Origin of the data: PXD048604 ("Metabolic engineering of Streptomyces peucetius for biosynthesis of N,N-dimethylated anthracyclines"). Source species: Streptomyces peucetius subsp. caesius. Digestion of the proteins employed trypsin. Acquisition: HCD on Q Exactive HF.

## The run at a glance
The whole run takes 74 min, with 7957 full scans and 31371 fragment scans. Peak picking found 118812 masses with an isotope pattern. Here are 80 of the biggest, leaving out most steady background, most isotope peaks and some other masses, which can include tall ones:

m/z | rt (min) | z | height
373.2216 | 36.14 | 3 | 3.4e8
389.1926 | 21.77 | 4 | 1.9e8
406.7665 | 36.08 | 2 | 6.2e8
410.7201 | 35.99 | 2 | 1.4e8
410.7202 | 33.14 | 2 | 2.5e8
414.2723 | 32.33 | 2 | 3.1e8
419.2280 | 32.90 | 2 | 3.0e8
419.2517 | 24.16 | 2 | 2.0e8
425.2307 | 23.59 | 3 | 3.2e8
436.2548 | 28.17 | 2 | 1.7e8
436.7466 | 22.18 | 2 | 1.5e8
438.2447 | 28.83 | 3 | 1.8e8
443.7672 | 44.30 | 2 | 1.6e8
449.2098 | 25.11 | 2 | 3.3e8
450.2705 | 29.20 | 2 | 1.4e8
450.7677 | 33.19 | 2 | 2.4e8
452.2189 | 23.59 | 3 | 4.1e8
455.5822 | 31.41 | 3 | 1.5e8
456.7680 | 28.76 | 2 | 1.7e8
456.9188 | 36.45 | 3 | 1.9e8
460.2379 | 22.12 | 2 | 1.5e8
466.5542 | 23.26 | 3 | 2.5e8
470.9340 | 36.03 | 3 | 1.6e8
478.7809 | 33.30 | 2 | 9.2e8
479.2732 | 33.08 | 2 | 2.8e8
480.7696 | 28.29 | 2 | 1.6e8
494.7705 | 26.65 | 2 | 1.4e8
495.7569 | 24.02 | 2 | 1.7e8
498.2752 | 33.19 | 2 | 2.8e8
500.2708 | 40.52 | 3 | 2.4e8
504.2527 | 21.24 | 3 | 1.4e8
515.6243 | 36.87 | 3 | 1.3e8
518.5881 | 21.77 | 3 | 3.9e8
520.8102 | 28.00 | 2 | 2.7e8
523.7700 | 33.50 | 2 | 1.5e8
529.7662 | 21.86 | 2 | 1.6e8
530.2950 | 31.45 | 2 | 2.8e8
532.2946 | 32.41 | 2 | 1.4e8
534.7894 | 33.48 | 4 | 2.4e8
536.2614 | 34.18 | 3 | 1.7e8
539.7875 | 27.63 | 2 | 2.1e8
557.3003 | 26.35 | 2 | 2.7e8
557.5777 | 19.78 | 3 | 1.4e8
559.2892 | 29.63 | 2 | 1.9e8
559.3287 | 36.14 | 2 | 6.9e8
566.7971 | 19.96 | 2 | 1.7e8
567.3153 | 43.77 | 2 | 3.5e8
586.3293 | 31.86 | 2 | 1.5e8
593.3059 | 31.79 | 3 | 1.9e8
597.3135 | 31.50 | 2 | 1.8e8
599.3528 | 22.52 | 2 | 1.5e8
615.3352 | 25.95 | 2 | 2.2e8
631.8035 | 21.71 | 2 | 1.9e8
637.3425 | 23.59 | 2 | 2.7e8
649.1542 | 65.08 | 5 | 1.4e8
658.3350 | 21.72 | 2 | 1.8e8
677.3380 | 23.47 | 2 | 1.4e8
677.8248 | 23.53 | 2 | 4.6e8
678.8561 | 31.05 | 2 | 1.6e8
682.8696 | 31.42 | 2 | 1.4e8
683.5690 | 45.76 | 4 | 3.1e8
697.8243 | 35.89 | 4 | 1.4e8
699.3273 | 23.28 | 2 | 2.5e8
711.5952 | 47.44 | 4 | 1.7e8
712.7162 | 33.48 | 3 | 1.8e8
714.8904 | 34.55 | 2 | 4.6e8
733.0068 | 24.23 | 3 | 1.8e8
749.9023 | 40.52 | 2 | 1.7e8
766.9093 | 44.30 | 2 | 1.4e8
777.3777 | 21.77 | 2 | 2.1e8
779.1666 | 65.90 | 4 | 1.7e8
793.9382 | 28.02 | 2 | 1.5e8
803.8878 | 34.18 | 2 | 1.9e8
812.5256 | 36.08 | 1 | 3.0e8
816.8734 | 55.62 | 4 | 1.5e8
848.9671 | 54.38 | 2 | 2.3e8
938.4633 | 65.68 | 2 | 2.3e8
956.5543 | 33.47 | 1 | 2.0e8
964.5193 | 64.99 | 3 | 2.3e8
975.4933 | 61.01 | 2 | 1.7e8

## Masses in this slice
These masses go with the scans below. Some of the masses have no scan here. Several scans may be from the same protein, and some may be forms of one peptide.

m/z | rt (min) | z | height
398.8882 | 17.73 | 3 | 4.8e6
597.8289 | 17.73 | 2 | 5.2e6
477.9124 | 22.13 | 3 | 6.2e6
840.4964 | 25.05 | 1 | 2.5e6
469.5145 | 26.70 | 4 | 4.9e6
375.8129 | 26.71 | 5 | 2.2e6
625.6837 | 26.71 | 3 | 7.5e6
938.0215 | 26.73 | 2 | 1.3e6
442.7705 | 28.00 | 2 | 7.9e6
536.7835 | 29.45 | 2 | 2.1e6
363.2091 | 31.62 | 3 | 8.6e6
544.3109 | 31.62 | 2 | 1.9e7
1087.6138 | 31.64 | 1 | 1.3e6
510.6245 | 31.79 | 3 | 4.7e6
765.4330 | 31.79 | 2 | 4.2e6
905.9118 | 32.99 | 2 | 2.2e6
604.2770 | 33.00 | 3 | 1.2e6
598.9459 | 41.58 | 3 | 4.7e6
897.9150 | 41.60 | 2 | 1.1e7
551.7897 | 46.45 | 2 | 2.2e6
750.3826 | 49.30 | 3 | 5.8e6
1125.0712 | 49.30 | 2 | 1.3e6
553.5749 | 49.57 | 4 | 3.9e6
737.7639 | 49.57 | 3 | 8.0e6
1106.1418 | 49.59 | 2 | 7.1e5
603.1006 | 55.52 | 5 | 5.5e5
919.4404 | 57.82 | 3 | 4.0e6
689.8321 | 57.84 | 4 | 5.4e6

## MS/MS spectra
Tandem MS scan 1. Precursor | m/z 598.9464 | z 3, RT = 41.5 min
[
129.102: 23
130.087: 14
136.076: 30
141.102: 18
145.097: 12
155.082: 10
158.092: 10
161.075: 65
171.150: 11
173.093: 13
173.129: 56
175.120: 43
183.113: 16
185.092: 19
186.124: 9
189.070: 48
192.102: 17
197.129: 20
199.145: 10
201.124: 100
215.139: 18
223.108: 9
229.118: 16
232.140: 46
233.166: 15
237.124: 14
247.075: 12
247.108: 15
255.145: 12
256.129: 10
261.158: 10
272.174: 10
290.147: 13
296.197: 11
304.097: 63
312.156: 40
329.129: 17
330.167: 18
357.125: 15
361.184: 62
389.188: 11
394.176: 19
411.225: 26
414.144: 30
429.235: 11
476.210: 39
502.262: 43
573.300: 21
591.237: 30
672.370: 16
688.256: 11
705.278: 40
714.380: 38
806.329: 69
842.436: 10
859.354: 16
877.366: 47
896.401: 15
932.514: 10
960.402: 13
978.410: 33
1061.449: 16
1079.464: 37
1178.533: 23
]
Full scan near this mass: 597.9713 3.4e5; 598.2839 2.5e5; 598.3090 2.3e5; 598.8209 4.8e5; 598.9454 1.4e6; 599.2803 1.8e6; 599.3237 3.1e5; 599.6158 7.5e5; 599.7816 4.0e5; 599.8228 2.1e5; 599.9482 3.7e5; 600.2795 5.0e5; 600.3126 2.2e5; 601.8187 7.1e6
Possible identities: {"GMDITVVTTATNDDEGR": "confident, 99%"}
Source protein: Large ribosomal subunit protein uL5 (rplE, A0ABY6IA52)
Peak assignments:
mz,ion
145.097,int. TA-CO
155.082,int. TA-H2O
158.092,y1-NH3
161.075,a2
171.150,int. VV-CO
173.093,int. TA
173.129,int. TV-CO
175.120,y1
183.113,int. TV-H2O
189.070,b2
197.129,int. IT-H2O
199.145,int. VV
201.124,int. TV
215.139,int. IT
229.118,int. DI
232.140,y2
247.075,int. MD
304.097,b3
312.156,int. DIT-H2O
330.167,int. DIT
361.184,y3
429.235,int. DITV
476.210,y4
591.237,y5
688.256,y6-NH3
705.278,y6
806.329,y7
859.354,y8-H2O
877.366,y8
960.402,y9-H2O
978.410,y9
1061.449,y10-H2O
1079.464,y10
1178.533,y11

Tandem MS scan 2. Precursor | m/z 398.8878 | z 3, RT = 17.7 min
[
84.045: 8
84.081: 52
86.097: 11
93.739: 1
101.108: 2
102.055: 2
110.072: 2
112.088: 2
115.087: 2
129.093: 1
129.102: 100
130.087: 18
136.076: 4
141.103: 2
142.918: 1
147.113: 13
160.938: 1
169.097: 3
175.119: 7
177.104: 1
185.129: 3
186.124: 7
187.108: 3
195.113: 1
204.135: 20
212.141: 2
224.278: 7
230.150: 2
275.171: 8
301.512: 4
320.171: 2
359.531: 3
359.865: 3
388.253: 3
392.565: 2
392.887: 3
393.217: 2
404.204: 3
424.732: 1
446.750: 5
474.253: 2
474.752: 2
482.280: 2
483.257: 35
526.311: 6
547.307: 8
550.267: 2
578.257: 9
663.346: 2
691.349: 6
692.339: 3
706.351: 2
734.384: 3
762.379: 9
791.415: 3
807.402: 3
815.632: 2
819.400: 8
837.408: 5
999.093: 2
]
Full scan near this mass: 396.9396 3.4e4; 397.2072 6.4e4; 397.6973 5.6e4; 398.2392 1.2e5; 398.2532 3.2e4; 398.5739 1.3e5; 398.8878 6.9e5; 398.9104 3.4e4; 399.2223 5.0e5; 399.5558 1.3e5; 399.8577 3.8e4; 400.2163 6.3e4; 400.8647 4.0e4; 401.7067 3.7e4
Possible identities: {"TKYREEIAGK": "confident, 99%"}
Source protein: Large ribosomal subunit protein uL5 (rplE, A0ABY6IA52)
Peak assignments:
mz,ion
84.045,immonium E-H2O
84.081,immonium K-NH3
86.097,immonium L/I
101.108,immonium K
102.055,immonium E
112.088,immonium R-NH3
129.102,y1-H2O
130.087,y1-NH3
136.076,immonium Y
147.113,y1
186.124,y2-H2O
187.108,y2-NH3
204.135,y2
212.141,b2-H2O
230.150,b2
275.171,y3
388.253,y4
392.887,parent-H2O³⁺
393.217,b3
404.204,b6²⁺
474.253,y8-H2O²⁺
474.752,y8-H2O²⁺ M+1
483.257,y8²⁺
547.307,y9²⁺
578.257,int. YREE
807.402,b6

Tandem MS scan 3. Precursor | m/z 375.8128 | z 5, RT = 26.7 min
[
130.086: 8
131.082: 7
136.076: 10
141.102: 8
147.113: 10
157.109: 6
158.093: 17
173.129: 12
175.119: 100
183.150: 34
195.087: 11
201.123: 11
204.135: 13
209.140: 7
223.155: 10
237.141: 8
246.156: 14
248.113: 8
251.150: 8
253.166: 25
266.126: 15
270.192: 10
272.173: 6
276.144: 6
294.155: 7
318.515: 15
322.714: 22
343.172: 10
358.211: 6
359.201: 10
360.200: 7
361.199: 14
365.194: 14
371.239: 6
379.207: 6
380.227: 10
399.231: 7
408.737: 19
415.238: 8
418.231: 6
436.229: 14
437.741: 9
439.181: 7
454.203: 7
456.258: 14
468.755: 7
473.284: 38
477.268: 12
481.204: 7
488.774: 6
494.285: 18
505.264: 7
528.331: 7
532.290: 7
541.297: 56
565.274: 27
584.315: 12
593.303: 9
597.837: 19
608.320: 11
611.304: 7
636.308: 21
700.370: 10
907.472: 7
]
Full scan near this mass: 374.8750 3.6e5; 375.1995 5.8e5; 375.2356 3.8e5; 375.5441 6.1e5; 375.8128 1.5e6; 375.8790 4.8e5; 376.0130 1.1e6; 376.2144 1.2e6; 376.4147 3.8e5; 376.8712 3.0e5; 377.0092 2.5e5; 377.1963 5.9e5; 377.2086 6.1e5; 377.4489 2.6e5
Possible identities: {"LREGQPIGAHVTLRGDR": "confident, 99%"}
Source protein: Large ribosomal subunit protein uL5 (rplE, A0ABY6IA52)
Peak assignments:
mz,ion
157.109,y1-H2O
158.093,y1-NH3
173.129,int. VT-CO
175.119,y1
201.123,int. VT
253.166,b2-NH3
266.126,int. GAH
270.192,b2
318.515,y8³⁺
343.172,int. REG
359.201,y6²⁺
361.199,y10³⁺
365.194,int. GAHV
371.239,a3
379.207,int. IGAH
399.231,b3
408.737,y7²⁺
456.258,b4
468.755,y8-NH3²⁺
477.268,y8²⁺
532.290,y10-H2O²⁺
541.297,y10²⁺
584.315,b5
597.837,y11²⁺
700.370,y6-NH3

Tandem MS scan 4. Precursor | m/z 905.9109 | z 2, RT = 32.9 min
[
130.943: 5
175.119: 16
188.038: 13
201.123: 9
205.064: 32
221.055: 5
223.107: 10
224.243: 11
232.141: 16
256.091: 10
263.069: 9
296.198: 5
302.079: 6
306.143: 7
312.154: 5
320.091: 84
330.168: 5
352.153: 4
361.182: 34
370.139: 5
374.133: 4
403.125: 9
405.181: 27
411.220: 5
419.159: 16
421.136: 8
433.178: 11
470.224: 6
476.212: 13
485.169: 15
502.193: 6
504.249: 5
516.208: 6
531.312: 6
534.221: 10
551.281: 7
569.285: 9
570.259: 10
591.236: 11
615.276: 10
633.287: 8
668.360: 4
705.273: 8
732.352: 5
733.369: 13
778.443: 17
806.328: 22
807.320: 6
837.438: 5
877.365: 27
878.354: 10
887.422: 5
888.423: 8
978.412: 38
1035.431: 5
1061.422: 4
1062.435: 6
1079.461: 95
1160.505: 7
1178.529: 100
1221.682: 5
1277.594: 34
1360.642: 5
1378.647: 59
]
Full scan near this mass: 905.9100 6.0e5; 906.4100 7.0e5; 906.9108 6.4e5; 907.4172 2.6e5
Against scan 1, the neutral mass is about 15.99 Da heavier. Shared peaks include scan 1's y4, y5, y6, y7, y8, y9, y10 and y11. Shifted by that mass: scan 1's b2 to 205.064, b3 to 320.091.
Possible identities: {"GM[Oxidation]DITVVTTATNDDEGR": "confident, 99%"}
Source protein: Large ribosomal subunit protein uL5 (rplE, A0ABY6IA52)
Peak assignments:
mz,ion
175.119,y1
201.123,int. TV
205.064,b2
232.141,y2
256.091,b3-CH4SO
263.069,int. M[Oxidation]D
302.079,b3-H2O
312.154,int. DIT-H2O
320.091,b3
330.168,int. DIT
361.182,y3
405.181,a4
433.178,b4
470.224,b5-CH4SO
476.212,y4
516.208,b5-H2O
534.221,b5
591.236,y5
615.276,b6-H2O
633.287,b6
668.360,b7-CH4SO
705.273,y6
732.352,b7
806.328,y7
877.365,y8
978.412,y9
1062.435,y10-NH3
1079.461,y10
1160.505,y11-H2O
1178.529,y11
1277.594,y12
1360.642,y13-H2O
1378.647,y13

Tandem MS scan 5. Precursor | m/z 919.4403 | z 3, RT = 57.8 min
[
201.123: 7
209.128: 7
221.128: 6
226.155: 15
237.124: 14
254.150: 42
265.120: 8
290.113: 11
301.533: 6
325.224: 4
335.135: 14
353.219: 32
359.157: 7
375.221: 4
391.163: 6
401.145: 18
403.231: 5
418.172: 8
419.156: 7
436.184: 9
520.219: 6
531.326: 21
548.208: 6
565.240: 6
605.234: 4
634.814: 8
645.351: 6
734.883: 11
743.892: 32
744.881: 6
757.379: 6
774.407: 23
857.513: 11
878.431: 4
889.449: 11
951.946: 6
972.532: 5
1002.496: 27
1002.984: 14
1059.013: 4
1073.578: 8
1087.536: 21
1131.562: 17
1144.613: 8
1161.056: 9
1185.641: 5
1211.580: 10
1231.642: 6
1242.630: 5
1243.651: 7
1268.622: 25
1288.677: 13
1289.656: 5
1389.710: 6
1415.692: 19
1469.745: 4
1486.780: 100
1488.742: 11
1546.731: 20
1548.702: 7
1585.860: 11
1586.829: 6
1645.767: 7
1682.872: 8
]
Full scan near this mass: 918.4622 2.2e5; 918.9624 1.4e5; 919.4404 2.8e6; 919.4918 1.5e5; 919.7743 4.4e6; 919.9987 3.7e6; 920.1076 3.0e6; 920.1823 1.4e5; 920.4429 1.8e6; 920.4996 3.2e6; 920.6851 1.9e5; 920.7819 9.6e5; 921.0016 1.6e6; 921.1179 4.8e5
Possible identities: {"GNYTFGLTEQVMFHEIDQDKIDR": "confident, 99%"}
Source protein: Large ribosomal subunit protein uL5 (rplE, A0ABY6IA52)
Peak assignments:
mz,ion
335.135,b3
359.157,int. TEQ
403.231,y3
418.172,b4-H2O
419.156,b4-NH3
436.184,b4
531.326,y4
565.240,b5-H2O
634.814,y10²⁺
757.379,y6-NH3
774.407,y6
878.431,y14-H2O²⁺
889.449,y7
951.946,y15²⁺
1002.496,y16²⁺
1059.013,y17²⁺
1087.536,y18²⁺
1131.562,y9
1161.056,y19²⁺
1211.580,y20²⁺
1268.622,y10
1415.692,y11
1546.731,y12

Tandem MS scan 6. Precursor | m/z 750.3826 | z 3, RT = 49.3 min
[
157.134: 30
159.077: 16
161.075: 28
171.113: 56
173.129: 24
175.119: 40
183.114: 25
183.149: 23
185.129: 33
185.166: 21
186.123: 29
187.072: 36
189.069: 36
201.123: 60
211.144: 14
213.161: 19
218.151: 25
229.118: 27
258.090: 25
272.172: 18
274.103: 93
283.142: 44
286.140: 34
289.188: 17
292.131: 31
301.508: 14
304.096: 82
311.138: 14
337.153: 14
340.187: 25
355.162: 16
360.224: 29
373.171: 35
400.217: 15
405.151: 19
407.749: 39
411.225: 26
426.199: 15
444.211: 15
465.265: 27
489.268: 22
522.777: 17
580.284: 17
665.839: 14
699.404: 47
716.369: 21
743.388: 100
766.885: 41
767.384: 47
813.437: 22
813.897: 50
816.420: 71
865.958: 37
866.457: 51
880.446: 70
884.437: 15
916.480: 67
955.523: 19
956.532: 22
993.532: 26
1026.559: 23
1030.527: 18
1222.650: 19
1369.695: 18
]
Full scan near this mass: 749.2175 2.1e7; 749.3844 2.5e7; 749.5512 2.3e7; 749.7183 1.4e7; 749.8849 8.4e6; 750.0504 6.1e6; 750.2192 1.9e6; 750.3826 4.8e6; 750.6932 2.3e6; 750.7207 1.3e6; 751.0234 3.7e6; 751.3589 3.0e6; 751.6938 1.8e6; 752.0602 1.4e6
Possible identities: {"GMDITVVTTATNDDEGRALLR as its M+1 isotope": "confident, 99%"}
Source protein: Large ribosomal subunit protein uL5 (rplE, A0ABY6IA52)
Peak assignments:
mz,ion
161.075,a2
175.119,y1
189.069,b2
304.096,b3
407.749,y7²⁺
465.265,y8²⁺
522.777,y9²⁺
665.839,y12²⁺
716.369,b7
766.885,y14²⁺
767.384,y14²⁺ M+1
816.420,y15²⁺
865.958,y16²⁺
866.457,y16²⁺ M+1
916.480,y17²⁺
1030.527,y19²⁺

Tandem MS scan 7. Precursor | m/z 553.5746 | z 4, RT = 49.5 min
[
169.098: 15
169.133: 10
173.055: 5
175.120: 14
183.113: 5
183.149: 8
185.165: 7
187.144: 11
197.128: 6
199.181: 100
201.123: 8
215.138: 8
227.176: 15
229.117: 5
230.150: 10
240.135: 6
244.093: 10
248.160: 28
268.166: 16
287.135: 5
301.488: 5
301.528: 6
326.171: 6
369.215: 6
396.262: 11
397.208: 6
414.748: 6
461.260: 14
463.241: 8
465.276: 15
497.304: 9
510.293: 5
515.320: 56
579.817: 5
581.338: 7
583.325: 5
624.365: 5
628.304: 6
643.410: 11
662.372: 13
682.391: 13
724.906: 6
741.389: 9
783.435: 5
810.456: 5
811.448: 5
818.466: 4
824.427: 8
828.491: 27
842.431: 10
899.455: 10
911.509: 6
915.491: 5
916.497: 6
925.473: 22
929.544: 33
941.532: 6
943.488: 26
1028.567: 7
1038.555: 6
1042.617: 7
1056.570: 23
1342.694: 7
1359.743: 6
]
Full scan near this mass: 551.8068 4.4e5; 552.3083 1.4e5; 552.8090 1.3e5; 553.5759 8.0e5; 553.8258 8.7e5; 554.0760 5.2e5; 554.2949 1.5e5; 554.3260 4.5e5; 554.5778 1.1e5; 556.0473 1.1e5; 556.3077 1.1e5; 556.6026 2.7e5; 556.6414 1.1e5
Possible identities: {"LIDGAIRDLTTITGQKPAVTK": "fairly confident, 90%"}
Source protein: Large ribosomal subunit protein uL5 (rplE, A0ABY6IA52)
Peak assignments:
mz,ion
169.098,int. PA
173.055,int. DG
187.144,int. LT-CO
197.128,int. LT-H2O
199.181,a2
201.123,y4-NH3²⁺
215.138,int. LT
227.176,b2
229.117,int. ID
230.150,y2-H2O
244.093,int. DGA
248.160,y2
268.166,int. PAV
287.135,int. TGQ
369.215,int. PAVT
396.262,int. KPAV
414.748,y8²⁺
465.276,y9²⁺
497.304,y5-H2O
515.320,y5
581.338,y16³⁺
643.410,y6
662.372,y19³⁺
828.491,y8
929.544,y9
1042.617,y10

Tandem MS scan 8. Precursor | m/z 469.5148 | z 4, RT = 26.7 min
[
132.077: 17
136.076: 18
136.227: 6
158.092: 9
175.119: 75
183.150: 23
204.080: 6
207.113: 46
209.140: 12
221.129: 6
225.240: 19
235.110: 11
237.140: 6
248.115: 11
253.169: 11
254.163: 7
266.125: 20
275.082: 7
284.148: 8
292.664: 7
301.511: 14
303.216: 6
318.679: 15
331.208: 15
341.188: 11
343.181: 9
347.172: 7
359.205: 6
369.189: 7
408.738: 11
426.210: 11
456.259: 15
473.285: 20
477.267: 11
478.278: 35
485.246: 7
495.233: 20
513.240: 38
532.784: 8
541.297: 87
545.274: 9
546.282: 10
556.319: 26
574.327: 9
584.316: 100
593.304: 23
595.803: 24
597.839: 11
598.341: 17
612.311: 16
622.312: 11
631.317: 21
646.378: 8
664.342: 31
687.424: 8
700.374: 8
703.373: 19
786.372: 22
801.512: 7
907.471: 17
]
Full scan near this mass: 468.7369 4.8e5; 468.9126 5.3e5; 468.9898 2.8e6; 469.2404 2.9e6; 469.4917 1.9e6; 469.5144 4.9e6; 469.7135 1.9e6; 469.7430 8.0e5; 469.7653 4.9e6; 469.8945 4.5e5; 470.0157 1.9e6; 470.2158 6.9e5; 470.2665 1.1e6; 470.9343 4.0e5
Same neutral mass as scan 3, at another charge and at about the same time. Shared peaks include scan 3's b4, b5, y1, y6²⁺, y7²⁺, y8²⁺, y10²⁺ and y11²⁺.
Possible identities: {"LREGQPIGAHVTLRGDR": "confident, 99%"}
Source protein: Large ribosomal subunit protein uL5 (rplE, A0ABY6IA52)
Peak assignments:
mz,ion
158.092,y1-NH3
175.119,y1
253.169,b2-NH3
266.125,int. GAH
284.148,b5-NH3²⁺
292.664,b5²⁺
341.188,b6²⁺
347.172,y3
359.205,y6²⁺
408.738,y7²⁺
456.259,b4
477.267,y8²⁺
532.784,y10-NH3²⁺
541.297,y10²⁺
556.319,a5
584.316,b5
597.839,y11²⁺
598.341,y5-H2O
664.342,b6-NH3
700.374,y6-NH3
Looks chimeric with: RPDGSVATFRPEANAER/4 at m/z 468.99, with b2 254.163, b3 369.189, b4 426.210, b5 513.240, b6 612.311, y7 786.372

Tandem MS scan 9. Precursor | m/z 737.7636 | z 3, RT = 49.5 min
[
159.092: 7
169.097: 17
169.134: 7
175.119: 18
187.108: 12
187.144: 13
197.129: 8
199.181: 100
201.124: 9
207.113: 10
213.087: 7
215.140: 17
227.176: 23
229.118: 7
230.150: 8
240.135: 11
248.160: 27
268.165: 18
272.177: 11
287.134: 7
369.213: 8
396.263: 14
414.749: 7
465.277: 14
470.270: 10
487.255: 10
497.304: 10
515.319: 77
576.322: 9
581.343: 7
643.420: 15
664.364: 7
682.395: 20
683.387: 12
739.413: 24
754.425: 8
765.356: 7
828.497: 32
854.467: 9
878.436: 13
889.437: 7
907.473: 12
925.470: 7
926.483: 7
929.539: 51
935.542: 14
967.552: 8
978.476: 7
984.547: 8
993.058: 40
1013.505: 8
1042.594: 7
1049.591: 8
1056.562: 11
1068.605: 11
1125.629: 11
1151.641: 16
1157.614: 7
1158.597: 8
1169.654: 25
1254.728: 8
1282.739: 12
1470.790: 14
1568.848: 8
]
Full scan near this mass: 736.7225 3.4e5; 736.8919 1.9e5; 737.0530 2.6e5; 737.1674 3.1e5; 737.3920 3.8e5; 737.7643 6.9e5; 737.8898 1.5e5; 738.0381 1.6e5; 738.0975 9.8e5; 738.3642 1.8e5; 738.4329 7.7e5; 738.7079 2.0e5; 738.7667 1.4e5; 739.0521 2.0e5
The same neutral mass as scan 7, in a different charge state and at about the same time. The peaks in common include scan 7's b2, y2, y5, y6, y8, y8²⁺, y9 and y9²⁺.
Possible identities: {"LIDGAIRDLTTITGQKPAVTK": "confident, 99%"}
Source protein: Large ribosomal subunit protein uL5 (rplE, A0ABY6IA52)
Peak assignments:
mz,ion
169.097,int. PA
187.144,int. LT-CO
197.129,int. LT-H2O
199.181,a2
201.124,y4-NH3²⁺
215.140,int. LT
227.176,b2
229.118,int. ID
230.150,y2-H2O
248.160,y2
268.165,int. PAV
287.134,int. TGQ
369.213,int. PAVT
396.263,int. KPAV
414.749,y8²⁺
465.277,y9²⁺
470.270,b5
497.304,y5-H2O
515.319,y5
576.322,b11-H2O²⁺
643.420,y6
683.387,b13-H2O²⁺
828.497,y8
854.467,b8
929.539,y9
935.542,y18²⁺
967.552,b9
984.547,y19-NH3²⁺
993.058,y19²⁺
1049.591,y20²⁺
1068.605,b10
1151.641,b11-H2O
1169.654,b11
1282.739,b12
1568.848,b15

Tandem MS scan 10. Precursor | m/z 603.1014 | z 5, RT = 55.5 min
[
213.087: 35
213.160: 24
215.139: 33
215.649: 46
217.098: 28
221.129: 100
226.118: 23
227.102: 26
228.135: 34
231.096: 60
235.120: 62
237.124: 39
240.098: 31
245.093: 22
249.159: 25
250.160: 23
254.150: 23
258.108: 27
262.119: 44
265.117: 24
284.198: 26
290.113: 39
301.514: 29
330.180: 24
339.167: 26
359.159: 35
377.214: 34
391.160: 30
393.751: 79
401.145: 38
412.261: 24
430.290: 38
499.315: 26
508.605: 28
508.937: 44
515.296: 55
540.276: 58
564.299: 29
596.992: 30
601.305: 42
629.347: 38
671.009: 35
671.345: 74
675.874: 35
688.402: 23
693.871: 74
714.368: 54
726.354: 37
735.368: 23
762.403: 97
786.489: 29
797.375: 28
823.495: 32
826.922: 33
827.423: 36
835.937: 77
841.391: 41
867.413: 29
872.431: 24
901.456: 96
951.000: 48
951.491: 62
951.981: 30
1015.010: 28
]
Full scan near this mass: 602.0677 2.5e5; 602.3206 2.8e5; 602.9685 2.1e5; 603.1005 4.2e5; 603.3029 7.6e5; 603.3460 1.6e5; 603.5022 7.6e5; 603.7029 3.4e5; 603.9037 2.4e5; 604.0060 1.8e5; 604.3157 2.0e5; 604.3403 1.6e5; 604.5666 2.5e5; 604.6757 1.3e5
Possible identities: {"GNYTFGLTEQVMFHEIDQDKIDRVR": "fairly confident, 90%"}
Source protein: Large ribosomal subunit protein uL5 (rplE, A0ABY6IA52)
Peak assignments:
mz,ion
215.649,y3²⁺
359.159,int. TEQ
393.751,y6²⁺
430.290,y3
508.605,y12³⁺
508.937,y12³⁺ M+1
515.296,y8²⁺
564.299,y9-NH3²⁺
601.305,y14³⁺
629.347,y10²⁺
693.871,y11²⁺
762.403,y12²⁺
786.489,y6
826.922,y13-H2O²⁺
827.423,y13-NH3²⁺
835.937,y13²⁺
901.456,y14²⁺
951.000,y15²⁺
1015.010,y16²⁺

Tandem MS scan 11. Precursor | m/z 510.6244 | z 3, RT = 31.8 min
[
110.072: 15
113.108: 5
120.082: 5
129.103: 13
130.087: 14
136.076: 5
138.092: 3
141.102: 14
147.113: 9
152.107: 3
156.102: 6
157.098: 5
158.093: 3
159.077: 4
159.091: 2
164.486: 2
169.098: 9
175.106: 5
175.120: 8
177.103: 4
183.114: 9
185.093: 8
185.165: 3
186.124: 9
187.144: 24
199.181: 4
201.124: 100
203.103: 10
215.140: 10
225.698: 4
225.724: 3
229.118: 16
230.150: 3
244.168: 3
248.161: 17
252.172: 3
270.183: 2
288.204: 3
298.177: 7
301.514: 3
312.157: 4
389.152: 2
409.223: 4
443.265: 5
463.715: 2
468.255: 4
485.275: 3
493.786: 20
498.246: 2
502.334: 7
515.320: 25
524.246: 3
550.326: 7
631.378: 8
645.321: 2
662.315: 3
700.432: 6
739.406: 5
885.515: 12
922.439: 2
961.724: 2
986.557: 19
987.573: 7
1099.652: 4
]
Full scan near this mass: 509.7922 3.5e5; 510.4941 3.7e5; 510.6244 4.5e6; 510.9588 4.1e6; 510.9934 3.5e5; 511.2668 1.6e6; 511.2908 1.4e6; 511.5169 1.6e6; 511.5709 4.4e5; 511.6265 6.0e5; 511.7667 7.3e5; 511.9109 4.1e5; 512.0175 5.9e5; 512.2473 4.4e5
Possible identities: {"DLTTITGQK[Carbamidomethyl]PAVTK": "fairly confident, 90%"}
Source protein: Large ribosomal subunit protein uL5 (rplE, A0ABY6IA52)
Peak assignments:
mz,ion
129.103,y1-H2O
130.087,y1-NH3
141.102,int. PA-CO
147.113,y1
159.077,int. TG
169.098,int. PA
175.106,int. TT-CO
185.093,int. TT-H2O
187.144,int. LT-CO
201.124,a2
203.103,int. TT
215.140,int. LT
229.118,b2
230.150,y2-H2O
248.161,y2
312.157,b3-H2O
443.265,y8²⁺
468.255,int. GQK[Carbamidomethyl]P
485.275,y9-NH3²⁺
493.786,y9²⁺
515.320,y5
550.326,y10²⁺
700.432,y6
885.515,y8
986.557,y9
1099.652,y10

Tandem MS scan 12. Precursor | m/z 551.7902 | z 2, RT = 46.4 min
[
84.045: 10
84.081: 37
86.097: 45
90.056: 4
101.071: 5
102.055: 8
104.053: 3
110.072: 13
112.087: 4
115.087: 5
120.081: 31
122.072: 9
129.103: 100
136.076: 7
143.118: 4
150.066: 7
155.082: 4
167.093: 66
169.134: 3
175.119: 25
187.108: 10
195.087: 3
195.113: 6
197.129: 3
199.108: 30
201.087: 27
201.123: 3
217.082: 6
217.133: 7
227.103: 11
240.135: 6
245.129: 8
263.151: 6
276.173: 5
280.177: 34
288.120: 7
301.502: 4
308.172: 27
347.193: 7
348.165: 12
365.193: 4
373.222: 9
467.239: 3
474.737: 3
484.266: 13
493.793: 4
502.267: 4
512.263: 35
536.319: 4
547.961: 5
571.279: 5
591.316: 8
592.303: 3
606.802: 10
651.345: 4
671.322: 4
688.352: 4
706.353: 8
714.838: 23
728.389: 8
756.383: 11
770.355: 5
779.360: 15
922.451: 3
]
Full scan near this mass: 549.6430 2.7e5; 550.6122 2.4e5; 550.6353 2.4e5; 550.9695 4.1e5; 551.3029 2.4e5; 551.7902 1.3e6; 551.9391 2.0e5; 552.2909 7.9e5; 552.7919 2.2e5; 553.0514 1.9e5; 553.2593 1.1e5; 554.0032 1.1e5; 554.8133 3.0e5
Possible identities: {"[Carbamidomethyl]-HLGFPFKEA": "leaning, 80%", "H[Carbamidomethyl]LGFPFKEA": "doubtful, 10%"}
Source protein: Large ribosomal subunit protein uL5 (rplE, A0ABY6IA52)
Peak assignments, assuming the first:
mz,ion
84.045,immonium E-H2O
84.081,immonium K-NH3
86.097,immonium L/I
90.056,y1
102.055,immonium E
110.072,immonium H
120.081,immonium F
167.093,a1
195.087,b1
201.087,y2-H2O
280.177,a2
308.172,b2
347.193,y3
365.193,b3
373.222,int. PFK
484.266,a4
502.267,int. PFKE
512.263,b4
591.316,y5
728.389,a6
756.383,b6

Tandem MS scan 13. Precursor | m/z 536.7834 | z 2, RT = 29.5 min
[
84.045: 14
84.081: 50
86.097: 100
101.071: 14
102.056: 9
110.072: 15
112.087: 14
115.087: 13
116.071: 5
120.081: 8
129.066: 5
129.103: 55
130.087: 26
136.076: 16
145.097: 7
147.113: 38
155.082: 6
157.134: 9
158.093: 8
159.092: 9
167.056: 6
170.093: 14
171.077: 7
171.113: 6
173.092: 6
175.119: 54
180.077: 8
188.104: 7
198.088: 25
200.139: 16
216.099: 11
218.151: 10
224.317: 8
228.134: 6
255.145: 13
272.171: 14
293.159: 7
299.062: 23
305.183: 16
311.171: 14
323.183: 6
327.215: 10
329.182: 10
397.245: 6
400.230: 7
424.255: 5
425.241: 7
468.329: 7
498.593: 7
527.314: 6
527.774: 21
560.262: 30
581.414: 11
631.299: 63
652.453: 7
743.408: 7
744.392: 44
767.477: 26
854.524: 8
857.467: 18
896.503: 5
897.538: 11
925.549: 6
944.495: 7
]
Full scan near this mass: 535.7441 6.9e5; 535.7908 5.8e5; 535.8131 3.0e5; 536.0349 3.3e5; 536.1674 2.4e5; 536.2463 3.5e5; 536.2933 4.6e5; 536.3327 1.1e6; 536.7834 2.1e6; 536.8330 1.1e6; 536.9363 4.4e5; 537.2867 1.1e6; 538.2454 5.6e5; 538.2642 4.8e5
Possible identities: {"QSLLAC[Carbamidomethyl]QPR": "confident, 99%"}
Peak assignments:
mz,ion
84.045,immonium Q-NH3
86.097,immonium L/I
101.071,a1
112.087,immonium R-NH3
158.093,y1-NH3
175.119,y1
188.104,a2
198.088,b2-H2O
216.099,b2
255.145,y2-NH3
272.171,y2
311.171,b3-H2O
329.182,b3
400.230,y3
424.255,b4-H2O
425.241,b4-NH3
527.774,parent-H2O²⁺
560.262,y4
631.299,y5
857.467,y7
944.495,y8
Looks chimeric with: RVVLLADSAK/2 at m/z 536.33, with y1 147.113, y2 218.151, y3 305.183, b4 468.329, b5 581.414, b6 652.453, b7 767.477, b9 925.549

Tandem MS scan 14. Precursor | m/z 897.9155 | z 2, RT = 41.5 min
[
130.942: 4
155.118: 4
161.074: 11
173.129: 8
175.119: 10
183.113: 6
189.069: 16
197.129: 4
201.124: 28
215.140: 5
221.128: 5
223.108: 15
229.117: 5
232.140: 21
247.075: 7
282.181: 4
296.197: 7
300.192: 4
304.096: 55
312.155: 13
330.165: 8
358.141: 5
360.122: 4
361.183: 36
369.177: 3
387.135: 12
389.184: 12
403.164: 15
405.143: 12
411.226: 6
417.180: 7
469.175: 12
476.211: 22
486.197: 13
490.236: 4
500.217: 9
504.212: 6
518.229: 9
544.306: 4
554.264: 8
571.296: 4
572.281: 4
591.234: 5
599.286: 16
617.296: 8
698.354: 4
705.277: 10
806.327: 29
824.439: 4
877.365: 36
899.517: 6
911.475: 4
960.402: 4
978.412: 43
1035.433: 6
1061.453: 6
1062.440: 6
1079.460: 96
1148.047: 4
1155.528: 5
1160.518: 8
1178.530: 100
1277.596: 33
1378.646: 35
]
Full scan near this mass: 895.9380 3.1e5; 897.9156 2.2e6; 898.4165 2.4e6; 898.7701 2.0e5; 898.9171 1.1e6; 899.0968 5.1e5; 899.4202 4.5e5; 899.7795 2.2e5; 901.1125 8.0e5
Same neutral mass as scan 1, in a different charge state and at about the same time. Recurring here: scan 1's y4, y5, y6, y7, y8, y9, y10 and y11.
Possible identities: {"GMDITVVTTATNDDEGR": "confident, 99%"}
Source protein: Large ribosomal subunit protein uL5 (rplE, A0ABY6IA52)
Peak assignments:
mz,ion
161.074,a2
173.129,int. TV-CO
175.119,y1
183.113,int. TV-H2O
189.069,b2
197.129,int. IT-H2O
201.124,int. TV
215.140,int. IT
229.117,int. DI
232.140,y2
247.075,int. MD
282.181,int. TVV-H2O
300.192,int. TVV
304.096,b3
312.155,int. DIT-H2O
330.165,int. DIT
361.183,y3
389.184,a4
417.180,b4
476.211,y4
490.236,a5
500.217,b5-H2O
518.229,b5
591.234,y5
599.286,b6-H2O
617.296,b6
698.354,b7-H2O
705.277,y6
806.327,y7
877.365,y8
960.402,y9-H2O
978.412,y9
1061.453,y10-H2O
1062.440,y10-NH3
1079.460,y10
1160.518,y11-H2O
1178.530,y11
1277.596,y12
1378.646,y13

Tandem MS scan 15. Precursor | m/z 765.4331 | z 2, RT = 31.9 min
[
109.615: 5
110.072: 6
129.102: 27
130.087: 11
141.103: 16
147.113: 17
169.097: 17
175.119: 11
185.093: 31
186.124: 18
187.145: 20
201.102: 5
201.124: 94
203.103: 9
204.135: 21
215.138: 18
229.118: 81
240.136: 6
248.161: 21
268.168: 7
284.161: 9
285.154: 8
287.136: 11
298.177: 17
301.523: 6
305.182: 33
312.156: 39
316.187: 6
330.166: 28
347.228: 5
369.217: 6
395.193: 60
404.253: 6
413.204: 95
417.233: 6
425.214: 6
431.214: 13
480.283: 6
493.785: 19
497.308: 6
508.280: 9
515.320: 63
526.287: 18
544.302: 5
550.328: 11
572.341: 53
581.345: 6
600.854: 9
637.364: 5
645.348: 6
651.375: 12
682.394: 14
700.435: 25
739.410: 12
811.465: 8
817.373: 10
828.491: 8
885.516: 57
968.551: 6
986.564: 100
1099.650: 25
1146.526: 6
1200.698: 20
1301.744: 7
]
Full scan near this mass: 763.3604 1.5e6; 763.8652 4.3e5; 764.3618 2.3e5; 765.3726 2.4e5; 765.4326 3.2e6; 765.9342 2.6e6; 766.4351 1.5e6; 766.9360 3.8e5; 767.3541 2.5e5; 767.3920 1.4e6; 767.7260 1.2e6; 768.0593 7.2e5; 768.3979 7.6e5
The same neutral mass as scan 11, in a different charge state and at about the same time. The peaks in common include scan 11's y2, y5, y6, y8, y9, y9²⁺, y10 and y10²⁺.
Possible identities: {"DLTTITGQK[Carbamidomethyl]PAVTK": "fairly confident, 90%"}
Source protein: Large ribosomal subunit protein uL5 (rplE, A0ABY6IA52)
Peak assignments:
mz,ion
129.102,y1-H2O
130.087,y1-NH3
141.103,int. PA-CO
147.113,y1
169.097,int. PA
185.093,int. TT-H2O
187.145,int. LT-CO
201.124,a2
203.103,int. TT
215.138,int. LT
229.118,b2
248.161,y2
268.168,int. PAV
287.136,int. TGQ
298.177,int. LTT-H2O
312.156,b3-H2O
316.187,int. LTT
330.166,b3
347.228,y3
413.204,b4-H2O
417.233,int. TTIT
431.214,b4
493.785,y9²⁺
497.308,y5-H2O
508.280,b9²⁺
515.320,y5
526.287,b5-H2O
544.302,b5
550.328,y10²⁺
600.854,y11²⁺
645.348,b6
651.375,y12²⁺
700.435,y6
811.465,y7-NH3
828.491,y7
885.516,y8
968.551,y9-H2O
986.564,y9
1099.650,y10
1200.698,y11
1301.744,y12

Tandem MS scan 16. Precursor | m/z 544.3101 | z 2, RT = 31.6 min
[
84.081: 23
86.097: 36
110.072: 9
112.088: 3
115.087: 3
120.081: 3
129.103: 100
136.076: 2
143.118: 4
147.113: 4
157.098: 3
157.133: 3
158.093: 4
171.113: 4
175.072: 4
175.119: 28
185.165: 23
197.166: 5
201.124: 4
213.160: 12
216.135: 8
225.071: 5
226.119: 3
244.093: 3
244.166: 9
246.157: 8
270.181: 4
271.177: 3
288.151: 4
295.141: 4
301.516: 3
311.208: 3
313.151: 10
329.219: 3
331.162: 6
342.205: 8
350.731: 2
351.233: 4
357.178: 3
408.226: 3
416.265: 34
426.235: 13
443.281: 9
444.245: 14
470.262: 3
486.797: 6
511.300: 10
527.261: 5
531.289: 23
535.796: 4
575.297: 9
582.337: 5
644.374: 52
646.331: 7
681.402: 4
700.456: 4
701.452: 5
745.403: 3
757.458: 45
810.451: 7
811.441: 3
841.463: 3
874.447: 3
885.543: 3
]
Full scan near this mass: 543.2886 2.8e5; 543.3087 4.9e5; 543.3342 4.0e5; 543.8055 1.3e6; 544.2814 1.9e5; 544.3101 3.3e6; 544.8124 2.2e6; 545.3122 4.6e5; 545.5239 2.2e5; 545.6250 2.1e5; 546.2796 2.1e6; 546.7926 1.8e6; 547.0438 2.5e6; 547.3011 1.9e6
Possible identities: {"DSKLIDGAIR": "confident, 99%"}
Source protein: Large ribosomal subunit protein uL5 (rplE, A0ABY6IA52)
Peak assignments:
mz,ion
84.081,immonium K-NH3
86.097,immonium L/I
112.088,immonium R-NH3
158.093,y1-NH3
175.072,a2
175.119,y1
216.135,int. SK
244.093,int. DGA
271.177,y2-NH3
311.208,int. SKL-H2O
313.151,b3-H2O
329.219,int. SKL
331.162,b3
342.205,int. LID
357.178,int. IDGA
416.265,y4
426.235,b4-H2O
443.281,y8²⁺
444.245,b4
486.797,y9²⁺
531.289,y5
535.796,parent-NH3²⁺
644.374,y6
757.458,y7

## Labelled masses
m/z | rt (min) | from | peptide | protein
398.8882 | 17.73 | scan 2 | TKYREEIAGK | rplE
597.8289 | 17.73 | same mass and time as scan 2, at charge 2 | TKYREEIAGK | rplE
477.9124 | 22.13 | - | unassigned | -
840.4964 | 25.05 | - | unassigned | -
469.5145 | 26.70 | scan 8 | LREGQPIGAHVTLRGDR | rplE
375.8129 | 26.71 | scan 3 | LREGQPIGAHVTLRGDR | rplE
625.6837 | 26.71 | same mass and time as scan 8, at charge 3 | LREGQPIGAHVTLRGDR | rplE
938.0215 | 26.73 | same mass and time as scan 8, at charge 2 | LREGQPIGAHVTLRGDR | rplE
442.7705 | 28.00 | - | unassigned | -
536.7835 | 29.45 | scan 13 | QSLLAC[Carbamidomethyl]QPR | -
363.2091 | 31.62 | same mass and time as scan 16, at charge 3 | DSKLIDGAIR | rplE
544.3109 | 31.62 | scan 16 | DSKLIDGAIR | rplE
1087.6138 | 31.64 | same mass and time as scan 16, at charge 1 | DSKLIDGAIR | rplE
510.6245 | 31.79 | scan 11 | DLTTITGQK[Carbamidomethyl]PAVTK | rplE
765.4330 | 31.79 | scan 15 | DLTTITGQK[Carbamidomethyl]PAVTK | rplE
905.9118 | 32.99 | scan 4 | GM[Oxidation]DITVVTTATNDDEGR | rplE
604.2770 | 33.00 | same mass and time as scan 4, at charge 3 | GM[Oxidation]DITVVTTATNDDEGR | rplE
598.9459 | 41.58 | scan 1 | GMDITVVTTATNDDEGR | rplE
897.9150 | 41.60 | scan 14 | GMDITVVTTATNDDEGR | rplE
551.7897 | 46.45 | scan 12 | [Carbamidomethyl]-HLGFPFKEA (site uncertain) | rplE
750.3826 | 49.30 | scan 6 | GMDITVVTTATNDDEGRALLR as its M+1 isotope | rplE
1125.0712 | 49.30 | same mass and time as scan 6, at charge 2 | GMDITVVTTATNDDEGRALLR as its M+1 isotope | rplE
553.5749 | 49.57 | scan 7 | LIDGAIRDLTTITGQKPAVTK | rplE
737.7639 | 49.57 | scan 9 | LIDGAIRDLTTITGQKPAVTK | rplE
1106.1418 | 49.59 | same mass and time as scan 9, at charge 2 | LIDGAIRDLTTITGQKPAVTK | rplE
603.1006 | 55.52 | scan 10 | GNYTFGLTEQVMFHEIDQDKIDRVR | rplE
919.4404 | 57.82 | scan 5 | GNYTFGLTEQVMFHEIDQDKIDR | rplE
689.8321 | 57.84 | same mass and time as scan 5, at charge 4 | GNYTFGLTEQVMFHEIDQDKIDR | rplE

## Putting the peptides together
- Scans 1, 2, 3, 4, 5, 6, 7, 8, 9, 10, 11, 12, 14, 15 and 16: 10 peptides of Large ribosomal subunit protein uL5 (rplE, A0ABY6IA52). These scans cover residues 11-20, 51-74, 84-100 and 131-185 of its 185 residues.